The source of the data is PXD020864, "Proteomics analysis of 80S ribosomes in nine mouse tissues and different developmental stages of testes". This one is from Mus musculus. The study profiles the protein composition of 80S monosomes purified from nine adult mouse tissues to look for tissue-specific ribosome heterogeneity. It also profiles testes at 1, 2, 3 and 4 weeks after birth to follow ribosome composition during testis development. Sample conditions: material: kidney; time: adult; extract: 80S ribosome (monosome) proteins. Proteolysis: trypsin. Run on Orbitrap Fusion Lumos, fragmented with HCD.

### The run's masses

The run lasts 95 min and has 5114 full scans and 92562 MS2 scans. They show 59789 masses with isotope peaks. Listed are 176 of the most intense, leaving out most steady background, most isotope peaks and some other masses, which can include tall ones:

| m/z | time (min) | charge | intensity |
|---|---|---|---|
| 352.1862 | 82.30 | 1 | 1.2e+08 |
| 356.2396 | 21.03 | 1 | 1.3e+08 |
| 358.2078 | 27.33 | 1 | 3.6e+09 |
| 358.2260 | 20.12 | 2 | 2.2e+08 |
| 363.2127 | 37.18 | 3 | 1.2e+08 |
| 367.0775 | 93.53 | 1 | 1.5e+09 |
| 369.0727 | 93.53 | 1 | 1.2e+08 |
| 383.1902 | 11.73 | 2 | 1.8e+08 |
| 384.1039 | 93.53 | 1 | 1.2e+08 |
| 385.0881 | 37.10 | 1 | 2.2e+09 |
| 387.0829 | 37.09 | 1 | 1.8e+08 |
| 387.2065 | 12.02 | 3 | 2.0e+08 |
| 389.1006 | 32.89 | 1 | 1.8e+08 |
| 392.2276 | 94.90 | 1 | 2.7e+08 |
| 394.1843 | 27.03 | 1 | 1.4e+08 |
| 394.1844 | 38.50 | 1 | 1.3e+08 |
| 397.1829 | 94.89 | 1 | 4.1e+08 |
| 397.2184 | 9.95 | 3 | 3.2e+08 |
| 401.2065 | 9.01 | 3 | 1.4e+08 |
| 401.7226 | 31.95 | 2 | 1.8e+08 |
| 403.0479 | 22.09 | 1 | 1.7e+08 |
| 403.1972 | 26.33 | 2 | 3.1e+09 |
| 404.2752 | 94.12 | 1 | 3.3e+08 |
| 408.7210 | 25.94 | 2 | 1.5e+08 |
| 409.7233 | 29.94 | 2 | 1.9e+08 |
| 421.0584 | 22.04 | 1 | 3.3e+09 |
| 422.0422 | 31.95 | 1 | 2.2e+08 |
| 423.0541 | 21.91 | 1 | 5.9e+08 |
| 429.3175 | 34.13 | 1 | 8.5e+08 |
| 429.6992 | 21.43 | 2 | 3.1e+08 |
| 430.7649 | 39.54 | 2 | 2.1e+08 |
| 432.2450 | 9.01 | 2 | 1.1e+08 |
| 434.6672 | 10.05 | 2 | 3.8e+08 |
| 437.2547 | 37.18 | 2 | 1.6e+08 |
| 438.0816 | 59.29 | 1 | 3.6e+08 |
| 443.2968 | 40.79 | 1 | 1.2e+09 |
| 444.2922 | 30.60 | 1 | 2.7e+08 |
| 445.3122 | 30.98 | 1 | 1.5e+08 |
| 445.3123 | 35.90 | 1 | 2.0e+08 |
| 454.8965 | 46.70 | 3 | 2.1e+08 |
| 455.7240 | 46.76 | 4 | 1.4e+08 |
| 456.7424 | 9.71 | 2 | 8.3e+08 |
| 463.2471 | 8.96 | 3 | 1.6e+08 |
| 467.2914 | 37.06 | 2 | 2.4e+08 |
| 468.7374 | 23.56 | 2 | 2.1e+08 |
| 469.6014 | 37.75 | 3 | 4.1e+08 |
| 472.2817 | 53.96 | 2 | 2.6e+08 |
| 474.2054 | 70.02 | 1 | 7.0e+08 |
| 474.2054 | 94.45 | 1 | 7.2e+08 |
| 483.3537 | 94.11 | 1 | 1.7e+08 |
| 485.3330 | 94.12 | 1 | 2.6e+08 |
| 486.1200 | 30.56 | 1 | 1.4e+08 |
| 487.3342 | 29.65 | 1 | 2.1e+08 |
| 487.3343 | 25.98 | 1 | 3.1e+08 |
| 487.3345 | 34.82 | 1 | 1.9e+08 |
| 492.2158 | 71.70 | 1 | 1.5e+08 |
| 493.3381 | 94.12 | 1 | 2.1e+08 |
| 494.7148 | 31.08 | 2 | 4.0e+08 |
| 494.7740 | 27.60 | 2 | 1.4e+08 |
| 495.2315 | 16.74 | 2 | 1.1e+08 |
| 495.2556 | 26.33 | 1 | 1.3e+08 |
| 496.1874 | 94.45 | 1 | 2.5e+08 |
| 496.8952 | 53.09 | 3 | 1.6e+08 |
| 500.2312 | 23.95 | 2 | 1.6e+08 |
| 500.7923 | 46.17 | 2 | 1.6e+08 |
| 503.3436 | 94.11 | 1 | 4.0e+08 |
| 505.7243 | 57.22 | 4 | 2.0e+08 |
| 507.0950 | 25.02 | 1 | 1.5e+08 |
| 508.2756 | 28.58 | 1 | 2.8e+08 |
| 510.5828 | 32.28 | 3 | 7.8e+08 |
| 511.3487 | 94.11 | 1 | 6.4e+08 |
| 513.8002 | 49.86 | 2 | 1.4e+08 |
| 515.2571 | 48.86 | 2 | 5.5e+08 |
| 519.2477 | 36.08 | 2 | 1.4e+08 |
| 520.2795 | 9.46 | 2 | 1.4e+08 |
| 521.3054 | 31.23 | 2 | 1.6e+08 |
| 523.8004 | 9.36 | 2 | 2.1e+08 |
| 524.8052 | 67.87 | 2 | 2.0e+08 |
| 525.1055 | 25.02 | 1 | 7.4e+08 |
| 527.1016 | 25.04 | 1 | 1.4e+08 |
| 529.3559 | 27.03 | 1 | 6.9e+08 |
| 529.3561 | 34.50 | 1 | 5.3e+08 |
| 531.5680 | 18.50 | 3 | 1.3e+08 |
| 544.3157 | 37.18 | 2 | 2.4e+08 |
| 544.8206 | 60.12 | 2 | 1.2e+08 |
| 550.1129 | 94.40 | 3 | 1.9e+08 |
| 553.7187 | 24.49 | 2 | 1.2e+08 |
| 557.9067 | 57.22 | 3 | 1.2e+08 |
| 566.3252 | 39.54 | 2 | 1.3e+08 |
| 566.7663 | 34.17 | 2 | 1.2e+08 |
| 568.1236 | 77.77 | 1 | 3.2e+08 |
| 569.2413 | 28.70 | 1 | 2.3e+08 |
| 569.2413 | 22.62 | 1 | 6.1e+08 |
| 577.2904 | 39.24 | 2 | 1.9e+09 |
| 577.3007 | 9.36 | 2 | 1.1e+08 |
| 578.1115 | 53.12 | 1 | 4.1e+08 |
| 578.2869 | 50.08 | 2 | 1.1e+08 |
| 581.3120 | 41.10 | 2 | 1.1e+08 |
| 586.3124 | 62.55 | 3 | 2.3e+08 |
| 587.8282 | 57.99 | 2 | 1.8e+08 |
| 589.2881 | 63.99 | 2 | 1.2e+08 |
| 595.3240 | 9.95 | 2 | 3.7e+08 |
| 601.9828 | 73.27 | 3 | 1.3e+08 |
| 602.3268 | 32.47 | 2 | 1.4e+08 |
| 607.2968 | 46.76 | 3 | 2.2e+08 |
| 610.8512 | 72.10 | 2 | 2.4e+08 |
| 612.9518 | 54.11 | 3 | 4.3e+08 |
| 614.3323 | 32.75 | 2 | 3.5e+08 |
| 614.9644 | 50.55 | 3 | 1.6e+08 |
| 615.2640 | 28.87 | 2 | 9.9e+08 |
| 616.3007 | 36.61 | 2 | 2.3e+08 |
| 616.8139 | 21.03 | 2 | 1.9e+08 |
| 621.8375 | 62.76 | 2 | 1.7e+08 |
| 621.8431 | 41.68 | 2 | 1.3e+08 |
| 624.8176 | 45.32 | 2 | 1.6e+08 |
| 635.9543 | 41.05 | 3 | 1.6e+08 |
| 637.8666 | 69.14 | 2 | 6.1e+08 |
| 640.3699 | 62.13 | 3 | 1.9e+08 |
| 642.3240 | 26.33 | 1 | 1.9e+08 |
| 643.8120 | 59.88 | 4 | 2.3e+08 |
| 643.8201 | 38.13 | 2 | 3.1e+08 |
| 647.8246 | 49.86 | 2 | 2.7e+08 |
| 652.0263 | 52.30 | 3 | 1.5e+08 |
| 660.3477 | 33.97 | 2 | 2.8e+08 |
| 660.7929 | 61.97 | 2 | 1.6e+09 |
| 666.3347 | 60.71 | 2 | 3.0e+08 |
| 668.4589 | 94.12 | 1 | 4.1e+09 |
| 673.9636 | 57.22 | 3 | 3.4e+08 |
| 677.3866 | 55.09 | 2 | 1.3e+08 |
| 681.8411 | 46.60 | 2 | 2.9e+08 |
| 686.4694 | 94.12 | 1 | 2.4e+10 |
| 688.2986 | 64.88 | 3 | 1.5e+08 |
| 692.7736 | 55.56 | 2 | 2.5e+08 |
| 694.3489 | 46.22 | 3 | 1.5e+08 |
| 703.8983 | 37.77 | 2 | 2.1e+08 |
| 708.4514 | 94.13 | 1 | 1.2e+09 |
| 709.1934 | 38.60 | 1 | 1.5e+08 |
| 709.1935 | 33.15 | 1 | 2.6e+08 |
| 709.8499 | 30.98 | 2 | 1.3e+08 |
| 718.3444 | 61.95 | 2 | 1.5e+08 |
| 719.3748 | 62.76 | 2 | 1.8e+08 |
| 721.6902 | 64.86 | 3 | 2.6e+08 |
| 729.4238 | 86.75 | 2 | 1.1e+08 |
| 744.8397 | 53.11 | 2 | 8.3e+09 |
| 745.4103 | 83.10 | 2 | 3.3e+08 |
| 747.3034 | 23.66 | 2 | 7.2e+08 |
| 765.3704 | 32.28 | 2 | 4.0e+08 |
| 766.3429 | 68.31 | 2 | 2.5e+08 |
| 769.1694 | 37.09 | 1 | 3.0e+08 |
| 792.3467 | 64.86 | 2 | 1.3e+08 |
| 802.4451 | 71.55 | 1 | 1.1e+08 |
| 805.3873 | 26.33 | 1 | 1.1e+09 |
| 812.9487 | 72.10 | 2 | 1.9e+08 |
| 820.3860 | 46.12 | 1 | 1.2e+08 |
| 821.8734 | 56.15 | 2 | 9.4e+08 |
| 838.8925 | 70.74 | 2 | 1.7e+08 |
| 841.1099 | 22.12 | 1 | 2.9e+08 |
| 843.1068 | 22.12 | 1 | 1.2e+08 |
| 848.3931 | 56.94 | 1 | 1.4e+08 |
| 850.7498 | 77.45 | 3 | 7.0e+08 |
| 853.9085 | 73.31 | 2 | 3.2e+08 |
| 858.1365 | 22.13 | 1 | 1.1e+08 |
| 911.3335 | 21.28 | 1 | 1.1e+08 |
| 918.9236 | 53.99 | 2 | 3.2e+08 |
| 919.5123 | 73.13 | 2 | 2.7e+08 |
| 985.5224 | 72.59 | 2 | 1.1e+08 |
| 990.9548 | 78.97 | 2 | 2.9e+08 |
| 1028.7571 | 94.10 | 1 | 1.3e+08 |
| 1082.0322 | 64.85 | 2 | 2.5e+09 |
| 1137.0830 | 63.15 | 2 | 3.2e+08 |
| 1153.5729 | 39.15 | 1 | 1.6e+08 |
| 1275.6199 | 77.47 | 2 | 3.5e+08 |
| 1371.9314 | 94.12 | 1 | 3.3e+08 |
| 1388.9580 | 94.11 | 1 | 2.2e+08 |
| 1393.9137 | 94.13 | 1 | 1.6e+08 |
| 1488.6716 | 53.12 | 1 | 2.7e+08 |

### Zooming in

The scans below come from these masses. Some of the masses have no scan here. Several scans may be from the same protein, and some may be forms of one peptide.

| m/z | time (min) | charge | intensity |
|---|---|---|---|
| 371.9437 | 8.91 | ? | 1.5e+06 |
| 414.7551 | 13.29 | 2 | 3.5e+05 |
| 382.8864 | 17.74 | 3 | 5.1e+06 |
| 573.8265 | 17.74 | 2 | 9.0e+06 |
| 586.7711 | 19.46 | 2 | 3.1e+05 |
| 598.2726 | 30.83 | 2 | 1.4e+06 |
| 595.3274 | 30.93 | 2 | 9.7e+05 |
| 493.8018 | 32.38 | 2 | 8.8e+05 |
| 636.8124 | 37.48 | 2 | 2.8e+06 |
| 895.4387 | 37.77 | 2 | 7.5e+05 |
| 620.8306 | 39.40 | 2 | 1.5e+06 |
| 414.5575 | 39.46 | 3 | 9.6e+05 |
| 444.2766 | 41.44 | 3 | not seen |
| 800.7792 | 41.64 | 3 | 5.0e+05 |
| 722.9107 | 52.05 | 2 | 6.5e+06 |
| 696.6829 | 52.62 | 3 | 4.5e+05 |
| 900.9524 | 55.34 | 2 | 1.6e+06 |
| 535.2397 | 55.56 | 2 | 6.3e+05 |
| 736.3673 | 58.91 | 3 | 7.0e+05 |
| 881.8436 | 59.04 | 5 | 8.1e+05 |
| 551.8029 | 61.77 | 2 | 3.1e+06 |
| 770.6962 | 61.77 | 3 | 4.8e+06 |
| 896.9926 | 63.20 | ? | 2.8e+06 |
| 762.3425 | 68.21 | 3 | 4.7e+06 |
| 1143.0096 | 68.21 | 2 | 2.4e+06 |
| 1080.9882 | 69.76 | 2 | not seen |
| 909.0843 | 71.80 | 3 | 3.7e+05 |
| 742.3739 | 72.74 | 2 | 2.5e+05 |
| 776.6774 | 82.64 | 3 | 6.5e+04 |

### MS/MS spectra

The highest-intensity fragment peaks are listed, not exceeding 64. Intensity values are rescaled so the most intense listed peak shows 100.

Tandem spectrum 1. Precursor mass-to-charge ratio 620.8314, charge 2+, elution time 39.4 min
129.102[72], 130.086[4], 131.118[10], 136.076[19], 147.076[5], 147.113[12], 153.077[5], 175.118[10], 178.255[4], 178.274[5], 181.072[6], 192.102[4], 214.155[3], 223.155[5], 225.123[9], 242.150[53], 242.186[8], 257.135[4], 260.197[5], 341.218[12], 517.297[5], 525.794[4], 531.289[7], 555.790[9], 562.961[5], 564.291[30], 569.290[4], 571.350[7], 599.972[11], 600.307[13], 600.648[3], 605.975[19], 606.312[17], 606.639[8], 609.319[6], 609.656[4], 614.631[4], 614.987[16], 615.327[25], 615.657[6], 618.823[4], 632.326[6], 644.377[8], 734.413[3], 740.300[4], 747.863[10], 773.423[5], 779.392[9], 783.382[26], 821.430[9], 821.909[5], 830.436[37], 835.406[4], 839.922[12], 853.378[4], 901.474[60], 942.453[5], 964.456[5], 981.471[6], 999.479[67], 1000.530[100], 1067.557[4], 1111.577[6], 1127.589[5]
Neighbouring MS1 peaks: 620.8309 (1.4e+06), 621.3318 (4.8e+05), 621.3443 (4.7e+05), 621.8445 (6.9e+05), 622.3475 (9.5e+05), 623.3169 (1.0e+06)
Annotated peaks: {"147.11": "y1", "260.20": "y2", "517.30": "y4", "632.33": "y5", "779.39": "y6", "942.45": "y7", "999.48": "y8", "564.29": "y9++", "242.19": "b2", "981.47": "b8", "129.10": "y1-H2O", "130.09": "y1-NH3", "835.41": "b7-H2O", "136.08": "Imm-Y"}
Shortlist:
1. IKGYFDEQLK 99%
Likely interfering peptide: LQVAGEITTGPR/2 at m/z 621.34, with y1 175.12, b2 242.15, b3 341.22, y5 531.29, y6 644.38, y8 830.44, y9 901.47

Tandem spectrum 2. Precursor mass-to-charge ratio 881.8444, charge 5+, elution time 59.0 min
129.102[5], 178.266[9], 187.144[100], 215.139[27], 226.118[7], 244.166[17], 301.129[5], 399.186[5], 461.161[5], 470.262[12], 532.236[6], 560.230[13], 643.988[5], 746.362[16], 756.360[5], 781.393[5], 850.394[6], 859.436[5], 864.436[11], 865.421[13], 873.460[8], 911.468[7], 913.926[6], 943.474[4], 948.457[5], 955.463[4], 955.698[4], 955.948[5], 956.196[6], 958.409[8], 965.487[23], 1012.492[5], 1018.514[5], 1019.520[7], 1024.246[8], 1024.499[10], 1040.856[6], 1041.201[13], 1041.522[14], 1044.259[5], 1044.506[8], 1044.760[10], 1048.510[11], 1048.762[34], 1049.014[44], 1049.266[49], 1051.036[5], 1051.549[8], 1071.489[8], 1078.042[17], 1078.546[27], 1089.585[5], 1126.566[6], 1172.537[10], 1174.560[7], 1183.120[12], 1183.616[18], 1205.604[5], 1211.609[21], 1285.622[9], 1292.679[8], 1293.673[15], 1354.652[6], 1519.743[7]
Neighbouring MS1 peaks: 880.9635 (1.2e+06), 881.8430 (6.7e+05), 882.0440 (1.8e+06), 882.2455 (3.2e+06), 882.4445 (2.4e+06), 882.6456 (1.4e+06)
Annotated peaks: {"187.14": "y3++", "1126.57": "y9", "1354.65": "y11", "746.36": "y12++", "859.44": "y14++", "965.49": "y16++", "643.99": "y16+++", "1078.04": "y18++", "1183.12": "y20++", "1040.86": "y26+++", "1078.55": "y27+++", "215.14": "b2", "1172.54": "b10", "1285.62": "b11", "129.10": "y1-H2O", "756.36": "b6-H2O", "1012.49": "b17-NH3++", "399.19": "int(PSVD)", "461.16": "int(C[Carbamidomethyl]YH)", "560.23": "int(VC[Carbamidomethyl]YH)", "1183.62": "y20++ isotope"}
Shortlist:
1. TIVC[Carbamidomethyl]YHPSVDIPYEHTKPIPQPDLLHNNEETHEQILK 90%

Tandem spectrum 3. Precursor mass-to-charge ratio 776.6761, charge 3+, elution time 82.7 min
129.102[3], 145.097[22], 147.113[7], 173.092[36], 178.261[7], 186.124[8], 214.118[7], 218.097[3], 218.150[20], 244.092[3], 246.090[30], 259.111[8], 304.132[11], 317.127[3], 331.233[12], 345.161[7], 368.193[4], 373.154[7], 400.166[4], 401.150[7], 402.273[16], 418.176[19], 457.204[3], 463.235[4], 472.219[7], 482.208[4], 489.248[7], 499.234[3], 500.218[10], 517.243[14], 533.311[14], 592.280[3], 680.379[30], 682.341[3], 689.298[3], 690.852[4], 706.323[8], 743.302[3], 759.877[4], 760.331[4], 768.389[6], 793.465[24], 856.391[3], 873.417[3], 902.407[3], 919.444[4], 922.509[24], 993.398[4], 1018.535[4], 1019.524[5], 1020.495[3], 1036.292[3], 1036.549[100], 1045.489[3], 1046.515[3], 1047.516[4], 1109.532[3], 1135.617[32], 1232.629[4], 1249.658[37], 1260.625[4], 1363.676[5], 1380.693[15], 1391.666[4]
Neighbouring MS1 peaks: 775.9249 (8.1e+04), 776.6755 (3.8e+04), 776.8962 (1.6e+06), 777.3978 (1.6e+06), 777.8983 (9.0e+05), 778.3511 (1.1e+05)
Annotated peaks: none
Shortlist: no peptide assigned

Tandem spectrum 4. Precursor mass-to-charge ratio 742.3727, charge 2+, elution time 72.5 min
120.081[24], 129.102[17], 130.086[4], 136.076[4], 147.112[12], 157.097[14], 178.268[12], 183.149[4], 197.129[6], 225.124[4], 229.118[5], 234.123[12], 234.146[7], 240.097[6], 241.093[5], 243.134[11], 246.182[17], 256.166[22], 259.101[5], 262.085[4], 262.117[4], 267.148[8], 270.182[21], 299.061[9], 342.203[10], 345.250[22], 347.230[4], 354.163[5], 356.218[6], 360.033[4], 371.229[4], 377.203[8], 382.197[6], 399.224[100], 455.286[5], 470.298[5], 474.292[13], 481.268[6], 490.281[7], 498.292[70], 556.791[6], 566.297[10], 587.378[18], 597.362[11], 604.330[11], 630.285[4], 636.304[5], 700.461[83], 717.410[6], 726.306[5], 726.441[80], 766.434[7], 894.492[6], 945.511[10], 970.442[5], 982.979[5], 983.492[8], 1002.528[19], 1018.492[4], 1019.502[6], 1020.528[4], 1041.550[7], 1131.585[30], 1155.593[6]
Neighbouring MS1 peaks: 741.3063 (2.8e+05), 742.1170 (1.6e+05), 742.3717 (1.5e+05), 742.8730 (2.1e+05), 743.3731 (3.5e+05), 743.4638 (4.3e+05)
Annotated peaks: {"147.11": "y1", "234.15": "y2", "347.23": "y3", "604.33": "y5", "717.41": "y6", "945.51": "y8", "1002.53": "y9", "225.12": "b2", "354.16": "b3", "636.30": "b6", "129.10": "y1-H2O", "130.09": "y1-NH3", "556.79": "y10-H2O++", "197.13": "a2"}
Shortlist:
1. [Gln->pyro-Glu]-QLEQGPMIEQLSK 90%

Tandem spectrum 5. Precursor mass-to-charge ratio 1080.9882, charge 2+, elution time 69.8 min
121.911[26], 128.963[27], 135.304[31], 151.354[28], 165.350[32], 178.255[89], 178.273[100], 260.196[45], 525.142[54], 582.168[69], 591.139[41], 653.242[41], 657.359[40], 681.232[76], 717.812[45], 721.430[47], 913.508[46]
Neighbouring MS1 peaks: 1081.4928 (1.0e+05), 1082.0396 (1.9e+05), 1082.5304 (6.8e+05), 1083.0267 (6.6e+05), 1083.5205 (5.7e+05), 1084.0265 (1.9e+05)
Annotated peaks: {"260.20": "y2", "721.43": "y6", "525.14": "b4", "582.17": "b5", "681.23": "b6", "653.24": "a6"}
Shortlist:
1. C[Pyro-carbamidomethyl]EHDGVMTGANGEVSFINIK 35%

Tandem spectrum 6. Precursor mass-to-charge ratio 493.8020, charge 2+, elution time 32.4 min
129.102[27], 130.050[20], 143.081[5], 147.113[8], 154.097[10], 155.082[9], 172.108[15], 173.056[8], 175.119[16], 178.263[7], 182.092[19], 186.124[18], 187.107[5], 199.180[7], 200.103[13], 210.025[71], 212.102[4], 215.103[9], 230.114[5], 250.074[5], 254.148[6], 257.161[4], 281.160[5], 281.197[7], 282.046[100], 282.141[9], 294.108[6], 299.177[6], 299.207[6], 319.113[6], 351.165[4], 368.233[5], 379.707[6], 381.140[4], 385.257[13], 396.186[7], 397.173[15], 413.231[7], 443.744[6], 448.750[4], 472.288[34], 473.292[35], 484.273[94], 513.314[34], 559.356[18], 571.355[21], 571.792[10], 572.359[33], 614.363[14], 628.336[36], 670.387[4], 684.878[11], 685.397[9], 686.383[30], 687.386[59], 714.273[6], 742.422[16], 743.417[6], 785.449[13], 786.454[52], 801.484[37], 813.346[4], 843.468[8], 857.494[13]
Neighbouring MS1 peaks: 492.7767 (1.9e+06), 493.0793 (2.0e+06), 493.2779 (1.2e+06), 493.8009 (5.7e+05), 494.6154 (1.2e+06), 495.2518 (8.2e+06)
Annotated peaks: {"175.12": "y1", "559.36": "y5", "801.48": "y7", "186.12": "b2", "299.21": "b3", "670.39": "y6-H2O", "281.20": "b3-H2O"}
Shortlist:
1. GKLEGLLTR 90%

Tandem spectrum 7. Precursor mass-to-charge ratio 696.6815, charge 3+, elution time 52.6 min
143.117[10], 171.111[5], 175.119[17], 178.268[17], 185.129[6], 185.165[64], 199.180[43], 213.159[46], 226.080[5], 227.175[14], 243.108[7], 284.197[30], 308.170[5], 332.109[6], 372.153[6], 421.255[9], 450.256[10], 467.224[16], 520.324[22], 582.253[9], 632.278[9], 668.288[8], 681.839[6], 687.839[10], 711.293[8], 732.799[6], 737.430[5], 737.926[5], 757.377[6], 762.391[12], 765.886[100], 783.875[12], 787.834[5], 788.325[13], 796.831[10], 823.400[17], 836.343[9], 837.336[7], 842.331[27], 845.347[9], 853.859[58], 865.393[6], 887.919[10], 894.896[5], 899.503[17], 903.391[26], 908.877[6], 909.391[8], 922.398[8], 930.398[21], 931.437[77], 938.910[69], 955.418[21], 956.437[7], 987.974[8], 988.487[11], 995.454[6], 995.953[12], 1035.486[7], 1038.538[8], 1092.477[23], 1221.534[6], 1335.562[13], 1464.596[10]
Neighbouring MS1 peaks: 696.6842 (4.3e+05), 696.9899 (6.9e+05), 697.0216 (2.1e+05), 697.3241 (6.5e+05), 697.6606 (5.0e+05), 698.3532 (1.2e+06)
Annotated peaks: {"175.12": "y1", "899.50": "y8", "450.26": "y8++", "681.84": "y12++", "765.89": "y14++", "823.40": "y15++", "887.92": "y16++", "931.44": "y17++", "987.97": "y18++", "227.18": "b2", "757.38": "y14-NH3++", "199.18": "a2", "332.11": "int(SED)"}
Shortlist:
1. LLSEDPANYADAPTEGIRR 90%
Likely interfering peptide: VLAVNQENEHLMEDYER/3 at m/z 696.99, with b2 213.16, b3 284.20, y3 467.22, y4 582.25, y5 711.29, y6 842.33, y7 955.42, y8 1092.48, y10 1335.56, y11 1464.60

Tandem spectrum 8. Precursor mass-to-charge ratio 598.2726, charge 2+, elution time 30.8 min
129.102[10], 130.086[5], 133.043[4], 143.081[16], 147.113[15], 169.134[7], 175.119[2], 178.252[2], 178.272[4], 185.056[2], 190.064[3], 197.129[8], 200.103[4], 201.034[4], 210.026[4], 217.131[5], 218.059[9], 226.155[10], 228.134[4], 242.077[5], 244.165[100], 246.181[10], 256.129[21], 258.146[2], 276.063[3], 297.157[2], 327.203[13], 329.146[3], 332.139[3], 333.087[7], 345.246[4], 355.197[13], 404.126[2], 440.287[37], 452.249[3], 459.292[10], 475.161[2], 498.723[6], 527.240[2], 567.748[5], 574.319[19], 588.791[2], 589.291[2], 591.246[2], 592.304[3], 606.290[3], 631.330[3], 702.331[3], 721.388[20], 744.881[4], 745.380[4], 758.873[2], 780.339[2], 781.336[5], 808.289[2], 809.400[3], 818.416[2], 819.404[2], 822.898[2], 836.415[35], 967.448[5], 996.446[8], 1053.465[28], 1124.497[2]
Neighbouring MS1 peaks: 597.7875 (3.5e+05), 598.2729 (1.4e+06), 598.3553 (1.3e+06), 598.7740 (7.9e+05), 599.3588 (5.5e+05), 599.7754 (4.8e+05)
Annotated peaks: {"147.11": "y1", "246.18": "y2", "345.25": "y3", "459.29": "y4", "574.32": "y5", "721.39": "y6", "836.42": "y7", "996.45": "y8", "498.72": "y8++", "1053.47": "y9", "527.24": "y9++", "1124.50": "y10", "143.08": "b2", "200.10": "b3", "475.16": "b5", "129.10": "y1-H2O", "130.09": "y1-NH3", "329.15": "int(N[Deamidated]NV)", "333.09": "int(GC[Carbamidomethyl]D)", "404.13": "int(AGC[Carbamidomethyl]D)", "133.04": "Imm-C(cam)"}
Shortlist:
1. AAGC[Carbamidomethyl]DFN[Deamidated]NVVK 95%

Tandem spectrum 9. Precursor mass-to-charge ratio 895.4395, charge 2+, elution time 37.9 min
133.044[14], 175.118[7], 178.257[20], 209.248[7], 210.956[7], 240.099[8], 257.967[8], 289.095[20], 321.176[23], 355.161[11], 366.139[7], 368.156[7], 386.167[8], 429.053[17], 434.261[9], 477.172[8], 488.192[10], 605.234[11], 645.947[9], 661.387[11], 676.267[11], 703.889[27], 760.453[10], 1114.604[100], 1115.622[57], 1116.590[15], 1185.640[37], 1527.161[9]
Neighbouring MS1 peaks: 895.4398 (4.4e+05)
Annotated peaks: {"321.18": "y3", "434.26": "y4", "661.39": "y6", "760.45": "y7", "1114.60": "y10", "1185.64": "y11", "477.17": "b4", "605.23": "b5", "676.27": "b6", "289.10": "int(C[Carbamidomethyl]Q)", "355.16": "int(PEQ)", "488.19": "int(C[Carbamidomethyl]QQA)", "133.04": "Imm-C(cam)"}
Shortlist:
1. TSC[Carbamidomethyl]QQAPEQVQVLSSK 90%

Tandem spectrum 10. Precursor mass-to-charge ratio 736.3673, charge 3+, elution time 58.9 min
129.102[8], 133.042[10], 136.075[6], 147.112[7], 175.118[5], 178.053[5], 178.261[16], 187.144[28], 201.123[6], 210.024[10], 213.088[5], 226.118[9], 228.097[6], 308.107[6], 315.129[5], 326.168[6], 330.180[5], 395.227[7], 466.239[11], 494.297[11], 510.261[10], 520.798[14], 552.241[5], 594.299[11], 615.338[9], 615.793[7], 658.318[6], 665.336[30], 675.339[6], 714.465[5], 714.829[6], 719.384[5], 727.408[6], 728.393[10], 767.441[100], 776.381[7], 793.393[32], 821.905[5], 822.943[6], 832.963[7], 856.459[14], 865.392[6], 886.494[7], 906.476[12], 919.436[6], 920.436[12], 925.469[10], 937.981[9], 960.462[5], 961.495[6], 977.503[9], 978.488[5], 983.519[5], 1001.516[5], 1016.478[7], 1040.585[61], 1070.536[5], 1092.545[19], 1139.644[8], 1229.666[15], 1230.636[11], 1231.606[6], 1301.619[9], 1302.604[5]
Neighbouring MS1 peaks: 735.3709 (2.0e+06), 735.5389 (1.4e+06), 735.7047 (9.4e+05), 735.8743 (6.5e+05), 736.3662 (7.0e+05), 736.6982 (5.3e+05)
Annotated peaks: {"175.12": "y1", "466.24": "y4", "594.30": "y5", "665.34": "y6", "793.39": "y7", "906.48": "y8", "977.50": "y9", "1092.55": "y10", "201.12": "b2", "728.39": "b6", "856.46": "b7", "1016.48": "b8", "615.79": "b10++", "1301.62": "b11", "133.04": "Imm-C(cam)"}
Shortlist:
1. LSRLEEQC[Carbamidomethyl]VDALQAQGFSR 99%

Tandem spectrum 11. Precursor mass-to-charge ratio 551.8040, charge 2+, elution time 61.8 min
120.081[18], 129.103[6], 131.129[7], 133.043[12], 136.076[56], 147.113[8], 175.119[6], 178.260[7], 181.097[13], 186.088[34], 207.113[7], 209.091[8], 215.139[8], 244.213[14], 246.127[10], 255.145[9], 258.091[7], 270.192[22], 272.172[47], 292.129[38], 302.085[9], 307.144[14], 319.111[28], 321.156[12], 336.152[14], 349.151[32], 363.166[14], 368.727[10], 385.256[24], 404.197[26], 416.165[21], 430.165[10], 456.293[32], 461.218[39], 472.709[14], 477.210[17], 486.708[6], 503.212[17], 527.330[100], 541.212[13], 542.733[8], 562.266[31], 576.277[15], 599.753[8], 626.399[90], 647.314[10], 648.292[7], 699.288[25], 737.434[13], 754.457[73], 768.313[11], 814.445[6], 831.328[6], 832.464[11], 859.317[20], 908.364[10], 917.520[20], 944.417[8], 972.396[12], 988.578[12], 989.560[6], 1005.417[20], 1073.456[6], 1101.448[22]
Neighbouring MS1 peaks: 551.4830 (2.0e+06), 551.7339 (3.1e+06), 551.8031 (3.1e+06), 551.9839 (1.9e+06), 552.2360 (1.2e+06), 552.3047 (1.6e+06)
Annotated peaks: {"175.12": "y1", "272.17": "y2", "385.26": "y3", "456.29": "y4", "527.33": "y5", "626.40": "y6", "754.46": "y7", "917.52": "y8", "186.09": "b2", "349.15": "b3", "477.21": "b4", "576.28": "b5", "647.31": "b6", "255.15": "y2-NH3", "737.43": "y7-NH3", "321.16": "a3", "292.13": "int(YQ)", "363.17": "int(AYQ)", "136.08": "Imm-Y"}
Shortlist:
1. [Carbamyl]-AAYQVAALPR 90%

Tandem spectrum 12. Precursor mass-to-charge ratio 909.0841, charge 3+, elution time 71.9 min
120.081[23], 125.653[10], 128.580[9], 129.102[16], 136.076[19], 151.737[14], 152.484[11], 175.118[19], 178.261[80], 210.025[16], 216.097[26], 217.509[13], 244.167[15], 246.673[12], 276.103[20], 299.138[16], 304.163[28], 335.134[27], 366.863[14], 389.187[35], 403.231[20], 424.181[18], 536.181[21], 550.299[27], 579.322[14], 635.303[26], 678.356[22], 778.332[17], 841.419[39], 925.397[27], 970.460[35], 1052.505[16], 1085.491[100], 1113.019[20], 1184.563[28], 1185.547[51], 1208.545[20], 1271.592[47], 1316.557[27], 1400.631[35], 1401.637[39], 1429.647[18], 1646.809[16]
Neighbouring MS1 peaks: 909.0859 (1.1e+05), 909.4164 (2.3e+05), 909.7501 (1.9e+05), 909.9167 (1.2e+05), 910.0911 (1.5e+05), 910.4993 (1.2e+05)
Annotated peaks: {"175.12": "y1", "304.16": "y2", "403.23": "y3", "550.30": "y4", "678.36": "y5", "841.42": "y6", "970.46": "y7", "1085.49": "y8", "1184.56": "y9", "1271.59": "y10", "1400.63": "y11", "216.10": "b2", "925.40": "b9", "299.14": "b3-H2O", "1208.55": "b12-H2O", "424.18": "int(PPDN)", "120.08": "Imm-F", "136.08": "Imm-Y", "1401.64": "y11 isotope"}
Shortlist:
1. SQTQGPPDNPGFVESVDEYQFVER 99%

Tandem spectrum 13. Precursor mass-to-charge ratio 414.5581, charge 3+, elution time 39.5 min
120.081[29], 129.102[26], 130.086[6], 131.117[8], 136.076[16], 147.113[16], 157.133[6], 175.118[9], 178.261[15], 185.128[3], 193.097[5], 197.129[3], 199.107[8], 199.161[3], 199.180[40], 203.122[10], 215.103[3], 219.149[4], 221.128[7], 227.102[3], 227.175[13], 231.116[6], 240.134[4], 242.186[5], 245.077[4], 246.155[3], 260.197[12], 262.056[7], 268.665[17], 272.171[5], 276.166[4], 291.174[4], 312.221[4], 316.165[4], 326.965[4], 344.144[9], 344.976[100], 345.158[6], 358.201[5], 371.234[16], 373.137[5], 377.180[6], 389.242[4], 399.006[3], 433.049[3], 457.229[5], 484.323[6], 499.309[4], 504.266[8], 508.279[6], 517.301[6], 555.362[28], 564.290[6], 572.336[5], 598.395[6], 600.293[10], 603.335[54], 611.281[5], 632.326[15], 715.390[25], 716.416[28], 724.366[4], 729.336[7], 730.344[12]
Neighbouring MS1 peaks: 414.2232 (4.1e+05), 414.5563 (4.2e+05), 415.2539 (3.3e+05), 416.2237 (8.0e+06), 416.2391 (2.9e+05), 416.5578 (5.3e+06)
Annotated peaks: {"147.11": "y1", "260.20": "y2", "517.30": "y4", "632.33": "y5", "564.29": "y9++", "242.19": "b2", "724.37": "b6", "129.10": "y1-H2O", "130.09": "y1-NH3", "120.08": "Imm-F", "136.08": "Imm-Y"}
Shortlist:
1. IKGYFDEQLK picked at isotope +1 90%

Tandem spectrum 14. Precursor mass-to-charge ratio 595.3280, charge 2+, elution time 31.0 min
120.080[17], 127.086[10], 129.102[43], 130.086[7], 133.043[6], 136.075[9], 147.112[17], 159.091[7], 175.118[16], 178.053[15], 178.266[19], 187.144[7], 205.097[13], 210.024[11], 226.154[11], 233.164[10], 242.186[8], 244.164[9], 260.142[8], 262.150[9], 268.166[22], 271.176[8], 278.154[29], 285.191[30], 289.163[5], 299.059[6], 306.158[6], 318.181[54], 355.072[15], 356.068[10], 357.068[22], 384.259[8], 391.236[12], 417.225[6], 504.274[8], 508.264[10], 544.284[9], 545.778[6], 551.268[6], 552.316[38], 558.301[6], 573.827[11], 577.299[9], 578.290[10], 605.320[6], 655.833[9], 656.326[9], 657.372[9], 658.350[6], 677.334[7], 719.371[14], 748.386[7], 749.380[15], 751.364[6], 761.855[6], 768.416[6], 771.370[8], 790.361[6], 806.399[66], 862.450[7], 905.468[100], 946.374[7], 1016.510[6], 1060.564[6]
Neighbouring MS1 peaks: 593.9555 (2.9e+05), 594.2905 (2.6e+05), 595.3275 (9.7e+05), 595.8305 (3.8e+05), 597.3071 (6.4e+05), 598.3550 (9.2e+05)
Annotated peaks: {"175.12": "y1", "262.15": "y2", "504.27": "y4", "605.32": "y5", "719.37": "y6", "806.40": "y7", "905.47": "y8", "285.19": "b2", "384.26": "b3", "268.17": "b2-NH3"}
Shortlist:
1. IK[Carbamyl]VSNTLESR 45%
2. [Carbamyl]-IKVSNTLESR 40%
Same sequence; the site is what is uncertain.

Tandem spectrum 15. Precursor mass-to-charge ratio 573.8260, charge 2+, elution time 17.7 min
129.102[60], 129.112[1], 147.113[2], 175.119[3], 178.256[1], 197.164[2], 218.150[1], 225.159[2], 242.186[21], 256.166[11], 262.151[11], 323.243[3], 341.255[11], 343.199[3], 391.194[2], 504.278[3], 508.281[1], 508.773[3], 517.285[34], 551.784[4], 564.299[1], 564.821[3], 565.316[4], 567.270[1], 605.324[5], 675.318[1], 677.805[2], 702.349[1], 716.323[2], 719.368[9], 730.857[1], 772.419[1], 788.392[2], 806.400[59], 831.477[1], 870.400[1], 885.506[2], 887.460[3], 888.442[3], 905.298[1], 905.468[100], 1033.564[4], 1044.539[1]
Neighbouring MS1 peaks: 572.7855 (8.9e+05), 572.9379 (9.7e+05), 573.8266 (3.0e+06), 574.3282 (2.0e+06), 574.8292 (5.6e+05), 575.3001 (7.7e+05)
Annotated peaks: {"175.12": "y1", "262.15": "y2", "391.19": "y3", "504.28": "y4", "605.32": "y5", "719.37": "y6", "806.40": "y7", "905.47": "y8", "1033.56": "y9", "517.29": "y9++", "242.19": "b2", "341.26": "b3", "885.51": "b8", "788.39": "y7-H2O", "887.46": "y8-H2O", "888.44": "y8-NH3", "508.28": "y9-H2O++", "508.77": "y9-NH3++", "225.16": "b2-NH3", "323.24": "b3-H2O", "564.82": "parent-H2O++", "565.32": "parent-NH3++"}
Shortlist:
1. IKVSNTLESR 99%

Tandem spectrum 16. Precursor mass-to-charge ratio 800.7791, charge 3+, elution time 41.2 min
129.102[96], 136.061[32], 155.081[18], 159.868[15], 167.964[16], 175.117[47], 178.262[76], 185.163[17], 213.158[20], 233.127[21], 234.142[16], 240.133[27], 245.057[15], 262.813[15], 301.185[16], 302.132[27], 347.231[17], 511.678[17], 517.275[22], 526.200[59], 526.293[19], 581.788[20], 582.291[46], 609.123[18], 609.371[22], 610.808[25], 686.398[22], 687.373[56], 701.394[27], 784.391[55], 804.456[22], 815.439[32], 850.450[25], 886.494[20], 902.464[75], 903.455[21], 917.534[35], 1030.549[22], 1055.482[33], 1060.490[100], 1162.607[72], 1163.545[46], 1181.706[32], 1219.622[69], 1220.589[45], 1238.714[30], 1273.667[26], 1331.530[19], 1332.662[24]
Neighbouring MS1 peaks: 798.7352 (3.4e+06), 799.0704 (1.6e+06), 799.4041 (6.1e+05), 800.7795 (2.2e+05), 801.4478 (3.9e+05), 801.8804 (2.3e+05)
Annotated peaks: {"175.12": "y1", "517.28": "y4", "687.37": "y6", "815.44": "y7", "902.46": "y8", "1162.61": "y10", "581.79": "y10++", "1219.62": "y11", "1030.55": "y20++", "1181.71": "b12", "240.13": "int(APA)", "301.19": "int(TKA)"}
Shortlist:
1. KVISTTKAPAAIGPYSQAVQVDR 90%

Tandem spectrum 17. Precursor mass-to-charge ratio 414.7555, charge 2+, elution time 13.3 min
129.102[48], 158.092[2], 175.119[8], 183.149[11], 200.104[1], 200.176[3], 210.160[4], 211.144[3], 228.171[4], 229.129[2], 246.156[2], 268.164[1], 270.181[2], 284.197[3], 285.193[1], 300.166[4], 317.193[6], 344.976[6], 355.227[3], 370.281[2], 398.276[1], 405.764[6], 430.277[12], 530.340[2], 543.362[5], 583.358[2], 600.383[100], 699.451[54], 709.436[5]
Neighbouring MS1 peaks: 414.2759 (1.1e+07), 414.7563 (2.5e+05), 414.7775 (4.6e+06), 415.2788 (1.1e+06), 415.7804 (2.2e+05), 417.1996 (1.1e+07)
Annotated peaks: {"175.12": "y1", "246.16": "y2", "583.36": "b5", "158.09": "y1-NH3", "229.13": "y2-NH3"}
Shortlist:
1. KQINVAR 45%
2. GAAVIK[Carbamyl]AR 10%
More than one sequence is compatible with the scan.

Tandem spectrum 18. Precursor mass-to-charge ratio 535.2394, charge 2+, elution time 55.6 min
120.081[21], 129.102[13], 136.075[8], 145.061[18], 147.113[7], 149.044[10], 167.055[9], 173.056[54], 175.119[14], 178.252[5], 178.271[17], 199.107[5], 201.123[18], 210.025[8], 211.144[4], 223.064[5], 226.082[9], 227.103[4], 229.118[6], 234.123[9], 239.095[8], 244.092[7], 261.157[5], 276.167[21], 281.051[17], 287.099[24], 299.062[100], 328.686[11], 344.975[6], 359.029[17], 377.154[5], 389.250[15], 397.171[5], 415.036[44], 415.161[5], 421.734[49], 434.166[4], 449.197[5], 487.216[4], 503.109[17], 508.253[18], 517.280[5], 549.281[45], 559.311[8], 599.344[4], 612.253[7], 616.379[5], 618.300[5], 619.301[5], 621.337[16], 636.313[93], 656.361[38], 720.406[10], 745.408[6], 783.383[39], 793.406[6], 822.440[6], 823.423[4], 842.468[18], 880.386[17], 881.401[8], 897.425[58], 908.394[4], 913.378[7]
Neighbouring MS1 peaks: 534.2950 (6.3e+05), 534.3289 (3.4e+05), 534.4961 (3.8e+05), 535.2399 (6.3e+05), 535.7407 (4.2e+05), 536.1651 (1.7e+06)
Annotated peaks: {"175.12": "y1", "276.17": "y2", "389.25": "y3", "549.28": "y4", "636.31": "y5", "783.38": "y6", "897.43": "y7", "173.06": "b1", "287.10": "b2", "434.17": "b3", "618.30": "y5-H2O", "145.06": "a1", "120.08": "Imm-F"}
Shortlist:
1. [Carbamyl]-ENFSC[Carbamidomethyl]LTR 90%

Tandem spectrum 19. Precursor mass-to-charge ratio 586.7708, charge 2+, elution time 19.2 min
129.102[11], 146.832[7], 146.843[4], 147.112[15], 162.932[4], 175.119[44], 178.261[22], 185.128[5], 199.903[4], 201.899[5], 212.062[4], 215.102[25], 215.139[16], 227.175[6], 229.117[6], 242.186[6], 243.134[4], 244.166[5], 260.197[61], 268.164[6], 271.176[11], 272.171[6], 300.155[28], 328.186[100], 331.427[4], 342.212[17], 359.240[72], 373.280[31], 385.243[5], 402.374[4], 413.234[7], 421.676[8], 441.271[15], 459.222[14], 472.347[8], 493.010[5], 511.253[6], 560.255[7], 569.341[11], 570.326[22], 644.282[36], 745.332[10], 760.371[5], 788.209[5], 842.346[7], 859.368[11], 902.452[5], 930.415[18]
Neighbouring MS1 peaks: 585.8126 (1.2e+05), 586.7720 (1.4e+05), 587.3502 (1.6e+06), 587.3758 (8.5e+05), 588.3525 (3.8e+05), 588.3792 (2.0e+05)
Annotated peaks: {"175.12": "y1", "272.17": "y2", "644.28": "y5", "745.33": "y6", "859.37": "y7", "930.42": "y8", "243.13": "b2", "842.35": "y7-NH3", "421.68": "y7-NH3++", "511.25": "b5-H2O", "215.14": "a2"}
Shortlist:
1. ELANTPDC[Carbamidomethyl]PR 99%

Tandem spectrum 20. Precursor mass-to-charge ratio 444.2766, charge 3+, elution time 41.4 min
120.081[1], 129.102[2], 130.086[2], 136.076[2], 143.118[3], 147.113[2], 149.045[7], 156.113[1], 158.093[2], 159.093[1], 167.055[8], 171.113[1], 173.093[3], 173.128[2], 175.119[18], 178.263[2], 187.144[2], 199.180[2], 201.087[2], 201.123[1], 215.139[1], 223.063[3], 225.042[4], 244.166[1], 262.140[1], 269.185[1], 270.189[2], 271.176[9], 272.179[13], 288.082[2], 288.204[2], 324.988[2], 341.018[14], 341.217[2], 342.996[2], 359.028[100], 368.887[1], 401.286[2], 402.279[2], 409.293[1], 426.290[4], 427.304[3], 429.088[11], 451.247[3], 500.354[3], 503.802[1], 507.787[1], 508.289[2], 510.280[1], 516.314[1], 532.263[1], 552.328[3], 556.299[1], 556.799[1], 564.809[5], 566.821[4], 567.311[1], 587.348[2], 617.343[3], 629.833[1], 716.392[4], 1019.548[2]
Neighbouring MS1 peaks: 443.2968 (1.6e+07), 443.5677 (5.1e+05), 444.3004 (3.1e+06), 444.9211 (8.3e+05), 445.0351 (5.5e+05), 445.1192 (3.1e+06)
Annotated peaks: {"147.11": "y1", "244.17": "y2", "341.22": "y3", "171.11": "y3++", "567.31": "y5", "503.80": "y9++", "552.33": "y10++", "129.10": "y1-H2O", "130.09": "y1-NH3", "199.18": "a2"}
Shortlist:
1. LLPPTKIPEPPK picked at isotope +1 80%

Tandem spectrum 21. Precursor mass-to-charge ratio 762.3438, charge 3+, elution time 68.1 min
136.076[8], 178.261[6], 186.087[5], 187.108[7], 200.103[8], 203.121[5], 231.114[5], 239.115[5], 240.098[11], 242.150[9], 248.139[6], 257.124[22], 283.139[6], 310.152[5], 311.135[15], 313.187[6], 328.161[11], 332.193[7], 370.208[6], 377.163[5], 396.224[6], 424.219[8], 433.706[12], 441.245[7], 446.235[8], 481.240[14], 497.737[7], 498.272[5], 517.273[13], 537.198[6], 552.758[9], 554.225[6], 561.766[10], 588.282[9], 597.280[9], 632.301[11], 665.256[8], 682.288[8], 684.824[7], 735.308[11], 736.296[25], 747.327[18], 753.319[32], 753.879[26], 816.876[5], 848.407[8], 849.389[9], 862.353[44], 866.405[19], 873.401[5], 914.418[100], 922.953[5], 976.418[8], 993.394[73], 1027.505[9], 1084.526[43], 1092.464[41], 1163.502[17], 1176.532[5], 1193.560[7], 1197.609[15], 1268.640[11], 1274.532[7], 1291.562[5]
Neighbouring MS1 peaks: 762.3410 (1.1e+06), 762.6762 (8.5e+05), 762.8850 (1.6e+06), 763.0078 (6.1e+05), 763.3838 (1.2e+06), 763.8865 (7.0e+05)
Annotated peaks: {"332.19": "y3", "446.24": "y4", "517.27": "y5", "632.30": "y6", "747.33": "y7", "862.35": "y8", "993.39": "y9", "1092.46": "y10", "1163.50": "y11", "1291.56": "y12", "554.23": "b4", "682.29": "b5", "753.32": "b6", "866.41": "b7", "1193.56": "b10", "1274.53": "y12-NH3", "537.20": "b4-NH3", "665.26": "b5-NH3", "735.31": "b6-H2O", "736.30": "b6-NH3", "1176.53": "b10-NH3", "248.14": "a2", "200.10": "int(QA)", "242.15": "int(LQ)", "313.19": "int(QAL)", "370.21": "int(LQQ)", "136.08": "Imm-Y"}
Shortlist:
1. QFYDQALQQAVMDDDANNAK 99%
Likely interfering peptide: QGAALGIPYFTAC[Carbamidomethyl]R/2 at m/z 762.88, with b2 186.09, b3 257.12, b4 328.16, b5 441.25, y7 914.42, y8 1027.51, y9 1084.53, y10 1197.61, y11 1268.64

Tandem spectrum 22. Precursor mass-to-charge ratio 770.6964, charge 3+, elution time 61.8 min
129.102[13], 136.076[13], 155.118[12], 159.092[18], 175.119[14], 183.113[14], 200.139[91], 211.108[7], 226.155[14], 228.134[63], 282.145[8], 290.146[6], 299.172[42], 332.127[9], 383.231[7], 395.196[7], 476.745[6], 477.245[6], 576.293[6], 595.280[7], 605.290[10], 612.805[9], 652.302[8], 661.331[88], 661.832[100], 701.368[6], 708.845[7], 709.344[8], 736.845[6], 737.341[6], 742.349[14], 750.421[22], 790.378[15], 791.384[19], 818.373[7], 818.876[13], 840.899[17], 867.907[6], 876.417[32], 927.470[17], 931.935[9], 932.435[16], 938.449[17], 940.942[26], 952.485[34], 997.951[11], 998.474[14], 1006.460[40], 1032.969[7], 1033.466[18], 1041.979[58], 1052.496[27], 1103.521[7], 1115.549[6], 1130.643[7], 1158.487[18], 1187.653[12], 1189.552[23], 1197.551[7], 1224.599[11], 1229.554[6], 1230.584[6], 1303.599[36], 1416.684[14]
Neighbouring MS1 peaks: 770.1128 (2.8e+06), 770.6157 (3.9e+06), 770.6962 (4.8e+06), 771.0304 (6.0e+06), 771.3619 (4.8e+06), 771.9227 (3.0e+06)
Annotated peaks: {"175.12": "y1", "576.29": "y4", "791.38": "y6", "938.45": "y7", "1052.50": "y8", "1189.55": "y9", "595.28": "y9++", "1303.60": "y10", "652.30": "y10++", "1416.68": "y11", "708.85": "y11++", "790.38": "y12++", "840.90": "y13++", "876.42": "y14++", "940.94": "y15++", "1006.46": "y16++", "1041.98": "y17++", "228.13": "b2", "299.17": "b3", "867.91": "b15++", "931.94": "b16++", "932.44": "y15-NH3++", "997.95": "y16-NH3++", "1032.97": "y17-H2O++", "1033.47": "y17-NH3++", "211.11": "b2-NH3", "282.15": "b3-NH3", "1103.52": "b10-H2O", "200.14": "a2", "332.13": "int(AME)", "136.08": "Imm-Y", "709.34": "y11++ isotope"}
Shortlist:
1. NLAMEATYINHNFSQQC[Carbamidomethyl]LR 99%

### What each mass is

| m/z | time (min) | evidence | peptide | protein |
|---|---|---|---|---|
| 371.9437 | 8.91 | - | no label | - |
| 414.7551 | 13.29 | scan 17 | KQINVAR (only a guess) | - |
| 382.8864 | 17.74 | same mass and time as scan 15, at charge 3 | IKVSNTLESR | Atp6v1e1 (or a close relative) |
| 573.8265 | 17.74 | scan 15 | IKVSNTLESR | Atp6v1e1 (or a close relative) |
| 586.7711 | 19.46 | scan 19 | ELANTPDC[Carbamidomethyl]PR | Pitpnb |
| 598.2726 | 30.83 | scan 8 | AAGC[Carbamidomethyl]DFN[Deamidated]NVVK | Rida |
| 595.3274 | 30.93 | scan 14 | IK[Carbamyl]VSNTLESR (site uncertain) | Atp6v1e1 (or a close relative) |
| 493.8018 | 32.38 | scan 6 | GKLEGLLTR | Oplah |
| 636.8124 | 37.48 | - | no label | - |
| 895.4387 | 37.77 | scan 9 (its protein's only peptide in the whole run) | TSC[Carbamidomethyl]QQAPEQVQVLSSK | Chpt1 (rests on one peptide) |
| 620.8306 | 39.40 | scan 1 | IKGYFDEQLK | Mrpl49 |
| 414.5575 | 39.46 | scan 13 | IKGYFDEQLK picked at isotope +1 | Mrpl49 |
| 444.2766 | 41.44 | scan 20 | LLPPTKIPEPPK picked at isotope +1 (uncertain) | Mrpl49, if the peptide is right |
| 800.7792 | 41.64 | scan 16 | KVISTTKAPAAIGPYSQAVQVDR | Rida |
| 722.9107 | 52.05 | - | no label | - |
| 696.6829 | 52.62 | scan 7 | LLSEDPANYADAPTEGIRR | Oplah |
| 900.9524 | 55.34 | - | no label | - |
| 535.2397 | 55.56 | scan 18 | [Carbamyl]-ENFSC[Carbamidomethyl]LTR | Mdh1 |
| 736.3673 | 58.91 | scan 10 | LSRLEEQC[Carbamidomethyl]VDALQAQGFSR | Oplah |
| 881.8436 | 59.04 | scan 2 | TIVC[Carbamidomethyl]YHPSVDIPYEHTKPIPQPDLLHNNEETHEQILK | Mrpl42 |
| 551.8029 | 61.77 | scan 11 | [Carbamyl]-AAYQVAALPR | Rida |
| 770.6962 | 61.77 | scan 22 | NLAMEATYINHNFSQQC[Carbamidomethyl]LR | Eif3d |
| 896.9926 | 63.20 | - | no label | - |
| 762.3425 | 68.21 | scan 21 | QFYDQALQQAVMDDDANNAK | Cd81 |
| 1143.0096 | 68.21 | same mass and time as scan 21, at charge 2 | QFYDQALQQAVMDDDANNAK | Cd81 |
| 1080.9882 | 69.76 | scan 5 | C[Pyro-carbamidomethyl]EHDGVMTGANGEVSFINIK (only a guess) | Eif3d, if the peptide is right |
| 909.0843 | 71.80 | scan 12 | SQTQGPPDNPGFVESVDEYQFVER | Mrpl49 |
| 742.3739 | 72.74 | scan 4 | [Gln->pyro-Glu]-QLEQGPMIEQLSK | Mrpl42 |
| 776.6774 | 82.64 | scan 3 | no label | - |

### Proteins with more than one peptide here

- Scans 1, 12 and 13: 2 peptides of Large ribosomal subunit protein mL49 (Mrpl49, Q9CQ40). These scans cover residues 27-50 and 149-158 of its 166 residues. Scan 20 may belong here too.
- Scans 2 and 4: 2 peptides of Large ribosomal subunit protein mL42 (Mrpl42, Q9CPV3). These scans cover residues 56-92 and 102-114 of its 142 residues.
- Scans 6, 7 and 10: 3 peptides of 5-oxoprolinase (Oplah, Q8K010). These scans cover residues 35-53, 174-182 and 551-569 of its 1288 residues.
- Scans 8, 11 and 16: 3 peptides of 2-iminobutanoate/2-iminopropanoate deaminase (Rida, P52760). These scans cover residues 7-29, 68-78 and 108-117 of its 135 residues.